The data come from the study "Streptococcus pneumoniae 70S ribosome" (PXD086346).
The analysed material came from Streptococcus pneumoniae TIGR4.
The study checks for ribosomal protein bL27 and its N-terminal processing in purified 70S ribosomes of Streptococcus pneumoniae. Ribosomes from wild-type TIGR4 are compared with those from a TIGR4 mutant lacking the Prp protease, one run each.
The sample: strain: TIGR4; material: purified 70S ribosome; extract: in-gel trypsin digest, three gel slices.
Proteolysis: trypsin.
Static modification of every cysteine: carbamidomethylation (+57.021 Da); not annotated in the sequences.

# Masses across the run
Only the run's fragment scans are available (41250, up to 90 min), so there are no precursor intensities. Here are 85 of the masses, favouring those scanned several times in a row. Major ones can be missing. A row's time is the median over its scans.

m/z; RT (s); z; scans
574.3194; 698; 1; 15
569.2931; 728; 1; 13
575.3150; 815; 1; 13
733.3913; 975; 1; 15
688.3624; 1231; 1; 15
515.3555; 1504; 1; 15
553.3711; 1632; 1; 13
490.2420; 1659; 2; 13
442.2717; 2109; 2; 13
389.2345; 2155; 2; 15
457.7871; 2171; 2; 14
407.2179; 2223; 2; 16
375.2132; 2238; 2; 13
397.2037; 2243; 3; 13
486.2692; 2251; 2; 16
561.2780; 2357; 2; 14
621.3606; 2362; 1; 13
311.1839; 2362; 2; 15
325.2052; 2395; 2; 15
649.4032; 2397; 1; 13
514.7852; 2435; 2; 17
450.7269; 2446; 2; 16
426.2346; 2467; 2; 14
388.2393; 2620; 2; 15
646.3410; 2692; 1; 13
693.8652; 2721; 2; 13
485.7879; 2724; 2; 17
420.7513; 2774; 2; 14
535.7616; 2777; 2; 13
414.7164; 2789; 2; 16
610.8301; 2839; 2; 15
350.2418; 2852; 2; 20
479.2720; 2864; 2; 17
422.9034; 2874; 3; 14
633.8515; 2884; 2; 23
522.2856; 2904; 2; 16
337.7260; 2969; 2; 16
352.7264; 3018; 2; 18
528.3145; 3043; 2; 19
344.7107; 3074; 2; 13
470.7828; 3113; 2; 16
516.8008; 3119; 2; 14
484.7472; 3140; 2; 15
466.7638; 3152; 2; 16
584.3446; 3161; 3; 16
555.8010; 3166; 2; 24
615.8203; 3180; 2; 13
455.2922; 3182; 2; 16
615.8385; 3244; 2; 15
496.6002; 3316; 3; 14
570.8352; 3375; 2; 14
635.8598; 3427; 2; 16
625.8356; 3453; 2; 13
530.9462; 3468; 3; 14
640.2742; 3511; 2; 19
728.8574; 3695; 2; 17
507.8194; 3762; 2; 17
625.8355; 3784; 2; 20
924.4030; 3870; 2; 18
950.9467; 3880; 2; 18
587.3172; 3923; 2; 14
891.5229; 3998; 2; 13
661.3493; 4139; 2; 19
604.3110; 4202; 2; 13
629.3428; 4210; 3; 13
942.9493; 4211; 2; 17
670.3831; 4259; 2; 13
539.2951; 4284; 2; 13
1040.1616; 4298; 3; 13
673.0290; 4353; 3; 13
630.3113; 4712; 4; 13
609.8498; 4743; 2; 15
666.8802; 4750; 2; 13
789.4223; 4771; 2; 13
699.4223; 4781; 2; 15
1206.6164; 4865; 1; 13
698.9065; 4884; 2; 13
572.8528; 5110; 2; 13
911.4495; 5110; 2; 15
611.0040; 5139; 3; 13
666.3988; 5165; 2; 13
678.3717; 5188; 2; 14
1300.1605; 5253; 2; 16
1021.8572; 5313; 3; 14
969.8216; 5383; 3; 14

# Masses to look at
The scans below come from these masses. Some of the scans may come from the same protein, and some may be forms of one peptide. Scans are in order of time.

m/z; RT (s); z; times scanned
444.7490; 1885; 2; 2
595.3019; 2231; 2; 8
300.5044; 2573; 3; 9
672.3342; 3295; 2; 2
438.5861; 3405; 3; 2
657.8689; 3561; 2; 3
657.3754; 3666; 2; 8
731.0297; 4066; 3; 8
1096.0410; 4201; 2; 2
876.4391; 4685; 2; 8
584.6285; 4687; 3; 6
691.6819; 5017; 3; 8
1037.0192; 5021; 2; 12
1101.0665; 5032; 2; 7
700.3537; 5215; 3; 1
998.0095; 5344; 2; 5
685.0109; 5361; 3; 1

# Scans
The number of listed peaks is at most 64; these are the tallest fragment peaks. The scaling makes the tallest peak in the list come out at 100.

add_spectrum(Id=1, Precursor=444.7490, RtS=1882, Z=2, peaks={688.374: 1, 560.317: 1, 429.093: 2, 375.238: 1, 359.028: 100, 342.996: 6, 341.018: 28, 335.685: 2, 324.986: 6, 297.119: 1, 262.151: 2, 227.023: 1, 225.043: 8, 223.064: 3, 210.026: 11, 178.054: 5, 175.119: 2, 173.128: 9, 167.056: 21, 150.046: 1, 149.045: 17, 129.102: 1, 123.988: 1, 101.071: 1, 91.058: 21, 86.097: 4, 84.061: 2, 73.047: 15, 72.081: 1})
Candidate peptides:
1. SIQGQLSR (90%)
Ion assignments: immonium L/I 86.097 | immonium Q 101.071 | a2 173.128 | y1 175.119 | y2 262.151 | y6-H2O++ 335.685 | y3 375.238 | y5 560.317 | y6 688.374

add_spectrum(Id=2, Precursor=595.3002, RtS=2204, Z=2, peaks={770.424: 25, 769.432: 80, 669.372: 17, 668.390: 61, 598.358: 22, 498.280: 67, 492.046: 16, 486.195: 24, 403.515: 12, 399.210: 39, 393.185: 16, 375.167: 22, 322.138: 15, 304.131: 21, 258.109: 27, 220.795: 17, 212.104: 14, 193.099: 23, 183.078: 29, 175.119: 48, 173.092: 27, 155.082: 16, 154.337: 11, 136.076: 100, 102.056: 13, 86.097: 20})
Candidate peptides:
1. EAGYTAVVSHR (99%)
Ion assignments: a1 102.056 | immonium Y 136.076 | a2 173.092 | y1 175.119 | b2-H2O 183.078 | b3 258.109 | int GYT-H2O 304.131 | int GYT 322.138 | y3 399.210 | y4 498.280 | y6 668.390 | y7 769.432

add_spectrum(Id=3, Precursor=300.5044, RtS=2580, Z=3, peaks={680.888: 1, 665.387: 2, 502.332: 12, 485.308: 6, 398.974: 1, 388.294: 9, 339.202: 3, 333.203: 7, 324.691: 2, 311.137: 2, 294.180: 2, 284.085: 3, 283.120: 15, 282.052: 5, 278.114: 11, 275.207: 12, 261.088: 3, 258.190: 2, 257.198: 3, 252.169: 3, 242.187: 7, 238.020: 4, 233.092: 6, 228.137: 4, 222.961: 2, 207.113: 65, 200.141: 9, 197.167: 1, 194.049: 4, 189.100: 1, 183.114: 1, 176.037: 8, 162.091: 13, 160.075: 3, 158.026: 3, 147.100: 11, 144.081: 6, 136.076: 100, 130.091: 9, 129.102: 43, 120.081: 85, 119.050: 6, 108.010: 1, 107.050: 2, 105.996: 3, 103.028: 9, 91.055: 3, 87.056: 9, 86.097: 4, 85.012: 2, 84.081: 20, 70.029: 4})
Candidate peptides:
1. SFYNLKK (95%)
Ion assignments: immonium K-NH3 84.081 | immonium L/I 86.097 | immonium N 87.056 | immonium F 120.081 | y1-H2O 129.102 | immonium Y 136.076 | a2 207.113 | int LK 242.187 | y2-H2O 257.198 | y2 275.207 | int YN 278.114 | int FY 311.137 | y5-NH3++ 324.691 | y5++ 333.203 | y3 388.294 | y4-NH3 485.308 | y4 502.332 | y5 665.387

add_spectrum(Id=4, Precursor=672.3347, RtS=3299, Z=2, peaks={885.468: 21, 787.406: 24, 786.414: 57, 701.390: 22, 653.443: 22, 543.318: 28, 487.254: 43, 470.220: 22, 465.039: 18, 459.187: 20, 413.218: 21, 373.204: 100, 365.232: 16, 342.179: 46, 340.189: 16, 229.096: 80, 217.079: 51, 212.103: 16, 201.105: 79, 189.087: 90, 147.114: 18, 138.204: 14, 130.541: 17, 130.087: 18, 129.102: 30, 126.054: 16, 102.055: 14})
Candidate peptides:
1. SEGNAVWLNPEK (99%)
Ion assignments: immonium E 102.055 | y1-H2O 129.102 | y1-NH3 130.087 | y1 147.114 | a2 189.087 | int NP 212.103 | b2 217.079 | int GNAV 342.179 | y3 373.204 | b5 459.187 | y4-NH3 470.220 | y4 487.254 | y6 786.414 | y7 885.468

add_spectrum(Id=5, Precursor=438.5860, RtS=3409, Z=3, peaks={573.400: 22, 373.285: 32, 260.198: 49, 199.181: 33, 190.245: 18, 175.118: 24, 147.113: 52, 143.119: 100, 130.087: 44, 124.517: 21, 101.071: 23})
Candidate peptides:
1. GIQEGAANSILIK (90%)
Ion assignments: immonium Q 101.071 | y1-NH3 130.087 | a2 143.119 | y1 147.113 | y2 260.198 | y3 373.285 | y5 573.400

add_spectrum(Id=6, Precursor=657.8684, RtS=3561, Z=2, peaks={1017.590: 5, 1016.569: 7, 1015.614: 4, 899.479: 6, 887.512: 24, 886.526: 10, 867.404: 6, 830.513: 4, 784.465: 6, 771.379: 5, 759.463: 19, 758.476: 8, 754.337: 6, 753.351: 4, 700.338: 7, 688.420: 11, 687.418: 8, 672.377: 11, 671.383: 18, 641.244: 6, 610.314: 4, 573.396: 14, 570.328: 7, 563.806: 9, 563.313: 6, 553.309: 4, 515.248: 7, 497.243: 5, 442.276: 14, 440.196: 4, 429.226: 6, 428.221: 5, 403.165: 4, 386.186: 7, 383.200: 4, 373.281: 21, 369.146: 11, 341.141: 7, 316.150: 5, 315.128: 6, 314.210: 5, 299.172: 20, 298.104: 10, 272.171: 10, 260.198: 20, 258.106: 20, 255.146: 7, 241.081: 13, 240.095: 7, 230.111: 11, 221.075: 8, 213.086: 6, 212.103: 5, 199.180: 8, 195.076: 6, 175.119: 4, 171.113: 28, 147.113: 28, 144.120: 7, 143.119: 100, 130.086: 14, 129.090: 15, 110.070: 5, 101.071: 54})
Compared with scan 5, the neutral mass is about 0.99 Da heavier. Shared peaks include that scan's y1, y2, y3 and y5.
Candidate peptides:
1. GIQEGAAN[Deamidated]SILIK (99%)
Ion assignments: immonium Q 101.071 | y1-NH3 130.086 | a2 143.119 | y1 147.113 | b2 171.113 | int QE 258.106 | y2 260.198 | b3 299.172 | int SIL 314.210 | int QEG 315.128 | int N[Deamidated]SI 316.150 | y3 373.281 | b4 428.221 | y11-H2O++ 563.806 | y5 573.396 | y6 688.420 | y7 759.463 | y8 830.513 | y9 887.512 | y10 1016.569

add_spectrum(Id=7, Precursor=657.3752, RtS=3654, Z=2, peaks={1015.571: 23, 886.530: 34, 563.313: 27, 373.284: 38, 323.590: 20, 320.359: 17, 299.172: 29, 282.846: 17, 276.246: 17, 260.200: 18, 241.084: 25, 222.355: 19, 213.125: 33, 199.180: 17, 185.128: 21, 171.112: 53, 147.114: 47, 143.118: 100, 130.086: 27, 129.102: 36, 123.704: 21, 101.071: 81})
Same neutral mass as scan 5, in a different charge state, but 4 min later. Recurring here: scan 5's y1, y2 and y3.
Candidate peptides:
1. GIQEGAANSILIK (99%)
Ion assignments: immonium Q 101.071 | y1-H2O 129.102 | y1-NH3 130.086 | a2 143.118 | y1 147.114 | b2 171.112 | y2 260.200 | b3 299.172 | y3 373.284 | y11-H2O++ 563.313 | y9 886.530 | y10 1015.571

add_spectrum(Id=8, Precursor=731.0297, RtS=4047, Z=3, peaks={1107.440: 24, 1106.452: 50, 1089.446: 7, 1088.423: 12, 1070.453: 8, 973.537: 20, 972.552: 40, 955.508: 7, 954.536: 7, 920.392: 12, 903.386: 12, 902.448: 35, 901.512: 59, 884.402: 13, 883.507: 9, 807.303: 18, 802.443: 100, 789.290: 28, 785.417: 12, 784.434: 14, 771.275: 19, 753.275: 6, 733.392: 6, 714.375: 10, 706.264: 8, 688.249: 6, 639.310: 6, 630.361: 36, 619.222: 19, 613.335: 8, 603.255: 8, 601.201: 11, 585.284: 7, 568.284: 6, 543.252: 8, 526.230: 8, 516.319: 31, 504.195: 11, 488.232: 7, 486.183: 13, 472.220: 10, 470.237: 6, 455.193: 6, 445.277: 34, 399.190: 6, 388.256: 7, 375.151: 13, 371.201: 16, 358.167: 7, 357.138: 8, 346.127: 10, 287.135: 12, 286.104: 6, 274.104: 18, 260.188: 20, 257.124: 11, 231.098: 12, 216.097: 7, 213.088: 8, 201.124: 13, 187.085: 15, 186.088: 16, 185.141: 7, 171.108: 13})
Candidate peptides:
1. SGETEDSTIADIAVATNAGQIK (99%)
Ion assignments: int NA 186.088 | int ET-H2O 213.088 | int TN 216.097 | int ET 231.098 | int AGQ 257.124 | b3 274.104 | int ATN 287.135 | int TED 346.127 | b4-H2O 357.138 | b4 375.151 | y3 388.256 | y4 445.277 | b5-H2O 486.183 | b5 504.195 | y5 516.319 | y6-NH3 613.335 | b6 619.222 | y6 630.361 | b7-H2O 688.249 | y7-NH3 714.375 | y8-H2O 784.434 | y8-NH3 785.417 | b8-H2O 789.290 | y8 802.443 | b8 807.303 | y9-H2O 883.507 | y9 901.512 | b9 920.392 | y10-H2O 954.536 | y10 972.552 | b11 1106.452

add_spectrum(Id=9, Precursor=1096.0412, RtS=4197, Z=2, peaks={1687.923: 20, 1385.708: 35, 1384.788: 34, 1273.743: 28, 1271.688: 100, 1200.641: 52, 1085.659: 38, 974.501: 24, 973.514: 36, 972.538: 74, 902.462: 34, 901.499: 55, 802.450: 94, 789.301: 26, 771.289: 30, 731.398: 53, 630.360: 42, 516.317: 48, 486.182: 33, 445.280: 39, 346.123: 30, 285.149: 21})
Same neutral mass as scan 8, in a different charge state, but 3 min later. Recurring here: that scan's y4, y5, y6, y8, y9 and y10.
Candidate peptides:
1. SGETEDSTIADIAVATNAGQIK (90%)
Ion assignments: int TED 346.123 | y4 445.280 | b5-H2O 486.182 | y5 516.317 | y6 630.360 | y7 731.398 | b8-H2O 789.301 | y8 802.450 | y9 901.499 | y10 972.538 | y12 1200.641 | y13 1271.688 | y14 1384.788

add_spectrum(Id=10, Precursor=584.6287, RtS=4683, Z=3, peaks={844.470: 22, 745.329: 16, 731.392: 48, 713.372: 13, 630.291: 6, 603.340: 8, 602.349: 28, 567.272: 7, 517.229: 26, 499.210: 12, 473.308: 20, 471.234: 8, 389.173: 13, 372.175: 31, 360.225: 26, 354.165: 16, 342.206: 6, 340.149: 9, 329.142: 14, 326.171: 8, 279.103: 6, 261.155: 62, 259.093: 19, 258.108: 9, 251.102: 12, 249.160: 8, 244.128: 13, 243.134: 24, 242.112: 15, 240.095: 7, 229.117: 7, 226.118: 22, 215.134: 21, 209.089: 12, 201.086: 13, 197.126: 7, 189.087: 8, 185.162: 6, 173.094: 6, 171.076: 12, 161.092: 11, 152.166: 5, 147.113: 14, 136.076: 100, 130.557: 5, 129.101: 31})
Candidate peptides:
1. TSAEQIDYLEELVNK (99%)
Ion assignments: y1-H2O 129.101 | immonium Y 136.076 | y1 147.113 | a2 161.092 | b2-H2O 171.076 | int AE-CO 173.094 | b2 189.087 | int AE 201.086 | int ID 229.117 | b3-H2O 242.112 | int LE 243.134 | y2-NH3 244.128 | int EQ 258.108 | int EE 259.093 | y2 261.155 | int AEQ 329.142 | int LEE-H2O 354.165 | y3 360.225 | int LEE 372.175 | b4 389.173 | y4 473.308 | b5-H2O 499.210 | b5 517.229 | y5 602.349 | y6-H2O 713.372 | y6 731.392 | b7 745.329 | y7 844.470

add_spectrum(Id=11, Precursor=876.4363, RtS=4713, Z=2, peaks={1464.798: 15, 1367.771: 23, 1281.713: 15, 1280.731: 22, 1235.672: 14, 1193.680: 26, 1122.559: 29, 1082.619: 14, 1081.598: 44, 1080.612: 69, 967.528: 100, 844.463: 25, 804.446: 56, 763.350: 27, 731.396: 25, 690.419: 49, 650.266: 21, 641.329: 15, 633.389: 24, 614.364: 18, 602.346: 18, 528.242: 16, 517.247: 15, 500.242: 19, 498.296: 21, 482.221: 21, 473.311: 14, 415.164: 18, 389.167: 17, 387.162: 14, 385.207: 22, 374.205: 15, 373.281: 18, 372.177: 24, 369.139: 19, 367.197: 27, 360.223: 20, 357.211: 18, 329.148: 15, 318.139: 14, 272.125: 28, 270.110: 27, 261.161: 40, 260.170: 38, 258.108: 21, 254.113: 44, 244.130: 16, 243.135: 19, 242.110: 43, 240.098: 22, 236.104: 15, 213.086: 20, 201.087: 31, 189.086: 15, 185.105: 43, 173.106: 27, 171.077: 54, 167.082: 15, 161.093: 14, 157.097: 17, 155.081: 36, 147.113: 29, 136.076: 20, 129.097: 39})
The same neutral mass as scan 10, at another charge and at about the same time. Shared peaks include scan 10's b2, b4, y1, y3, y4, y5, y6 and y7.
Candidate peptides:
1. TSAEQIDYLEELVNK (99%)
Ion assignments: immonium Y 136.076 | y1 147.113 | a2 161.093 | b2-H2O 171.077 | b2 189.086 | b3-H2O 242.110 | y2-NH3 244.130 | int AEQ 329.148 | y3 360.223 | int LEE 372.177 | b4 389.167 | y4 473.311 | y5 602.346 | y6 731.396 | y7 844.463 | y9 1122.559 | y10 1235.672
Likely also present: ATDPSSLLYNGPYLLK, charge 2, m/z 876.47; its peaks: y3 373.281 | y6 690.419 | y8 967.528 | y9 1080.612 | y11 1280.731

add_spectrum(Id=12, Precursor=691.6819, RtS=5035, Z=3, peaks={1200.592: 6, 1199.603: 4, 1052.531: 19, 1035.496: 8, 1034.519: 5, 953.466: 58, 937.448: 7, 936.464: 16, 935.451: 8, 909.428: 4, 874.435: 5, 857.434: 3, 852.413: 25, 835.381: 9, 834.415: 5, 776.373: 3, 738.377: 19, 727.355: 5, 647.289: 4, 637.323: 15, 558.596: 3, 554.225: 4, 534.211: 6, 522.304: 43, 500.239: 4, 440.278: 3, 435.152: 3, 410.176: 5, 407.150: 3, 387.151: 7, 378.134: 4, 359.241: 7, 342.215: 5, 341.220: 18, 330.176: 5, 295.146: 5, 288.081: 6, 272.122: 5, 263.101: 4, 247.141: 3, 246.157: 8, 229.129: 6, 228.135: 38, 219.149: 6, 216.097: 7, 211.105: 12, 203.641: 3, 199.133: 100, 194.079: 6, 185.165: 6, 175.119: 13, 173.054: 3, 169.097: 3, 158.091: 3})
Candidate peptides:
1. VQLVGDDFFVTNTDYLAR (99%)
Ion assignments: y1-NH3 158.091 | int GD 173.054 | y1 175.119 | b2-NH3 211.105 | int TN 216.097 | int FV-CO 219.149 | b2 228.135 | y2-NH3 229.129 | y2 246.157 | int FV 247.141 | int DF 263.101 | int VGD 272.122 | int GDD 288.081 | int FF 295.146 | b3 341.220 | y3-NH3 342.215 | y3 359.241 | int VGDD 387.151 | int GDDF 435.152 | y4 522.304 | y5 637.323 | b7 727.355 | y6 738.377 | y7-H2O 834.415 | y7-NH3 835.381 | y7 852.413 | b8 874.435 | y8-H2O 935.451 | y8 953.466 | y9-H2O 1034.519 | y9-NH3 1035.496 | y9 1052.531 | y10 1199.603

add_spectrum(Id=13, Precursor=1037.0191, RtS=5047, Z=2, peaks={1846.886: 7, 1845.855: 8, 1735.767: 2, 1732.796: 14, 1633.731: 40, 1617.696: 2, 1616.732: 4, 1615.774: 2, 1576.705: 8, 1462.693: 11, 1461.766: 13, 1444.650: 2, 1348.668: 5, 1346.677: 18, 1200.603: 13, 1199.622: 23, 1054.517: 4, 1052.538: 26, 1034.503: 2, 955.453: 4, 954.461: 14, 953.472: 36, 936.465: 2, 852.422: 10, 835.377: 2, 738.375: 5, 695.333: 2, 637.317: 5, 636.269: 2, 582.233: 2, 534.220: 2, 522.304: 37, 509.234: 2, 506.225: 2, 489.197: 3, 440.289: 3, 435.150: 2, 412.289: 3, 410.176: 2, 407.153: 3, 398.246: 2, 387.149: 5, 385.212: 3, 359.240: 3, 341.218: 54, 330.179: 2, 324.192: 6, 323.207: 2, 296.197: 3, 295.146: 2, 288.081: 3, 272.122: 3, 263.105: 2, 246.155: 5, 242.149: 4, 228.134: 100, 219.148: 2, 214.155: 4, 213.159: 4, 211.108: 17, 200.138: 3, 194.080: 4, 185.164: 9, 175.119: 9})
The same neutral mass as scan 12, at another charge and at about the same time. The peaks in common include scan 12's y2, y3, y4, y6, y7, y8, y9 and y10.
Candidate peptides:
1. VQLVGDDFFVTNTDYLAR (99%)
Ion assignments: y1 175.119 | int LV-CO 185.164 | a2 200.138 | b2-NH3 211.108 | int LV 213.159 | int QL-CO 214.155 | b2 228.134 | int QL 242.149 | y2 246.155 | int VGD 272.122 | int GDD 288.081 | int FF 295.146 | b3-H2O 323.207 | b3-NH3 324.192 | b3 341.218 | y3 359.240 | int VGDD 387.149 | a4 412.289 | int GDDF 435.150 | b4 440.289 | y4 522.304 | y6 738.375 | y7 852.422 | y8 953.472 | y9 1052.538 | y10 1199.622 | y11 1346.677 | y12-NH3 1444.650 | y13 1576.705 | y14-NH3 1616.732 | y14 1633.731 | y15 1732.796

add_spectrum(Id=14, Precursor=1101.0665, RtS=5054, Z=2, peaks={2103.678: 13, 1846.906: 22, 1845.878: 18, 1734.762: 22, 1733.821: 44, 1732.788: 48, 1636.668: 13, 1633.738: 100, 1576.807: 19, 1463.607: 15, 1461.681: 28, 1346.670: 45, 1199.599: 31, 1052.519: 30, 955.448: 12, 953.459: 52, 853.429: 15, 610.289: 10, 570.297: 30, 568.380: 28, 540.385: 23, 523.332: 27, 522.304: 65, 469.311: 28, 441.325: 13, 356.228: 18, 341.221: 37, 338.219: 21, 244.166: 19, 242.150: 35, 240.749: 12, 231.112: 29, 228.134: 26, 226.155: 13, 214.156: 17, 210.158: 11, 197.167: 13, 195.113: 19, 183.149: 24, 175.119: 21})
Against scan 12, this peptide measures about 128.09 Da heavier. The peaks in common include scan 12's y1, y4, y8, y9 and y10. Moved by the same mass: scan 12's b2 to 356.228 (b3 here), b3 to 469.311 (b4 here).
Candidate peptides:
1. KVQLVGDDFFVTNTDYLAR (99%)
Ion assignments: y1 175.119 | b2-H2O 210.158 | int VQ 228.134 | int QL 242.150 | b3-H2O 338.219 | b3 356.228 | b4 469.311 | y4 522.304 | a5 540.385 | b5 568.380 | y8 953.459 | y9 1052.519 | y10 1199.599 | y11 1346.670 | y12 1461.681 | y14 1633.738 | y15 1732.788 | y16 1845.878

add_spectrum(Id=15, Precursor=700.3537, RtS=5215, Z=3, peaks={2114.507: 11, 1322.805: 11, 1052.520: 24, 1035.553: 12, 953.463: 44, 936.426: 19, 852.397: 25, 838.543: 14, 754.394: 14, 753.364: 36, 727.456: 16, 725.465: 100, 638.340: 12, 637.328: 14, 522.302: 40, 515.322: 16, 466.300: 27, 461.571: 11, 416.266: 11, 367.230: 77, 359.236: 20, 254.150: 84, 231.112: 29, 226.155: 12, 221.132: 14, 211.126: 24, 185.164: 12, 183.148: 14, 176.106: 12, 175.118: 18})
Compared with scan 12, this peptide measures about 26.02 Da heavier. The peaks in common include scan 12's y1, y3, y4, y5, y8 and y9. Moved by the same mass: scan 12's b2 to 254.150, b3 to 367.230, b7 to 753.364.
Candidate peptides:
1. [Delta:H(2)C(2)]-VQLVGDDFFVTNTDYLAR (90%)
Ion assignments: y1 175.118 | a2 226.155 | b2 254.150 | y3 359.236 | b3 367.230 | b4 466.300 | y4 522.302 | y5 637.328 | b6 638.340 | b7 753.364 | y8-NH3 936.426 | y8 953.463 | y9 1052.520

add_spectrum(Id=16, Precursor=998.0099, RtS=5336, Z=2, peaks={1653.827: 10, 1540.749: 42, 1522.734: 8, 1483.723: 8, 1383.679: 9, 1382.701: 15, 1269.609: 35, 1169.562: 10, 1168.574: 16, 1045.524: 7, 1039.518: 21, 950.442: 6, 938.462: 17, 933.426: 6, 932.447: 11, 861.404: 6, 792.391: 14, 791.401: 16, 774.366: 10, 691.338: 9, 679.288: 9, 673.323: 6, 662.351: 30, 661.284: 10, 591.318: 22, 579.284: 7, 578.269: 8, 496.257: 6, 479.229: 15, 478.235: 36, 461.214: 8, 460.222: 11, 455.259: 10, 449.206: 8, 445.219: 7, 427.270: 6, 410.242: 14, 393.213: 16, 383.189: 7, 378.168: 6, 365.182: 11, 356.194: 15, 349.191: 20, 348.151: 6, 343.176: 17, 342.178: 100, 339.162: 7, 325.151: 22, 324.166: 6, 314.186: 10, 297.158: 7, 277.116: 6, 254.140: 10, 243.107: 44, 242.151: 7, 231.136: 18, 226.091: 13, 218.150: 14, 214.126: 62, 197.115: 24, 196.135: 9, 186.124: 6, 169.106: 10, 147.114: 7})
Candidate peptides:
1. VNQIGTLTETFEAIEMAK (99%)
Ion assignments: y1 147.114 | a2 186.124 | y2 218.150 | int QI 242.151 | int NQ 243.107 | a3 314.186 | b3-H2O 324.166 | b3-NH3 325.151 | b3 342.178 | y3 349.191 | int NQI 356.194 | int ETF 378.168 | a4 427.270 | int TFEA 449.206 | b4 455.259 | y4-H2O 460.222 | y4-NH3 461.214 | y4 478.235 | y5 591.318 | y6 662.351 | y7-NH3 774.366 | y7 791.401 | y8 938.462 | y9 1039.518 | y10 1168.574 | y11 1269.609 | y12 1382.701 | y13 1483.723 | y14-H2O 1522.734 | y14 1540.749 | y15 1653.827

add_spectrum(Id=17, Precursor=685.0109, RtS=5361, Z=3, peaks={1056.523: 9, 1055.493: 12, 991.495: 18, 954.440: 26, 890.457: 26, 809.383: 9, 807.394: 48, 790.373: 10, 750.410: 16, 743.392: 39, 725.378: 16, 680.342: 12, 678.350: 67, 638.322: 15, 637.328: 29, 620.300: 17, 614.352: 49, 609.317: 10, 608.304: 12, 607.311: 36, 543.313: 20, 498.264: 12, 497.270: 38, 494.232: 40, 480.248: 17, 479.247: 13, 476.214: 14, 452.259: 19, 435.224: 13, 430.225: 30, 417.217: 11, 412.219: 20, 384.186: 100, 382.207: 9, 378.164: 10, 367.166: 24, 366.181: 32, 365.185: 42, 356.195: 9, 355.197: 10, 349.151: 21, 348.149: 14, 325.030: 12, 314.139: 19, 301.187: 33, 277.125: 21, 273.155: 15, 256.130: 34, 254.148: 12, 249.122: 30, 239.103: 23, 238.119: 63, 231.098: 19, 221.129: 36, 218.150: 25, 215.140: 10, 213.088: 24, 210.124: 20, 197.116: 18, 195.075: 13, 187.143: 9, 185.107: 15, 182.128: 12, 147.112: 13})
Candidate peptides:
1. [Acetyl]-VNQIGTLTETFEAIEM[Oxidation]AK (85%)
Ion assignments: y1 147.112 | int TL-CO 187.143 | int TE-H2O 213.088 | int TL 215.140 | y2 218.150 | int TF-CO 221.129 | int TE 231.098 | b2-H2O 238.119 | b2-NH3 239.103 | int TF 249.122 | b2 256.130 | y3-CH4SO 301.187 | a3 356.195 | y3 365.185 | b3-H2O 366.181 | b3-NH3 367.166 | int ETF 378.164 | b3 384.186 | y4-H2O 476.214 | b4-NH3 480.248 | y4 494.232 | b4 497.270 | y5-CH4SO 543.313 | y5 607.311 | y6-CH4SO 614.352 | b6-H2O 637.328 | b6-NH3 638.322 | y6 678.350 | y7-CH4SO 743.392 | b7-H2O 750.410 | y7-NH3 790.373 | y7 807.394 | y16-H2O++ 890.457 | y9 1055.493

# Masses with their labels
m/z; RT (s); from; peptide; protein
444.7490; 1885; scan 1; SIQGQLSR; tyrS
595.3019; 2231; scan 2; EAGYTAVVSHR; eno
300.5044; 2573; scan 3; SFYNLKK; eno
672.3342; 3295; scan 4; SEGNAVWLNPEK; tyrS
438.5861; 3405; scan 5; GIQEGAANSILIK; eno
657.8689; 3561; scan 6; GIQEGAAN[Deamidated]SILIK; eno
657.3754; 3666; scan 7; GIQEGAANSILIK; eno
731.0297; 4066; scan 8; SGETEDSTIADIAVATNAGQIK; eno
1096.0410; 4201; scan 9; SGETEDSTIADIAVATNAGQIK; eno
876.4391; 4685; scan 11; TSAEQIDYLEELVNK; eno
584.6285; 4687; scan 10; TSAEQIDYLEELVNK; eno
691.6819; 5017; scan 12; VQLVGDDFFVTNTDYLAR; eno
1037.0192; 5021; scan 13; VQLVGDDFFVTNTDYLAR; eno
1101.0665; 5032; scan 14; KVQLVGDDFFVTNTDYLAR; eno
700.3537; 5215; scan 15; [Delta:H(2)C(2)]-VQLVGDDFFVTNTDYLAR; eno
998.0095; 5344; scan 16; VNQIGTLTETFEAIEMAK; eno
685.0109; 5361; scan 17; [Acetyl]-VNQIGTLTETFEAIEM[Oxidation]AK; eno

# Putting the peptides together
- Scans 1 and 4: 2 peptides of Tyrosine--tRNA ligase (tyrS, Q97NE3). These scans cover residues 100-107 and 233-244 of its 418 residues.
- Scans 2, 3, 5, 6, 7, 8, 9, 10, 11, 12, 13, 14, 15, 16 and 17: 8 peptides of Enolase (eno, Q97QS2). These scans cover residues 270-284, 312-394 and 428-434 of its 434 residues.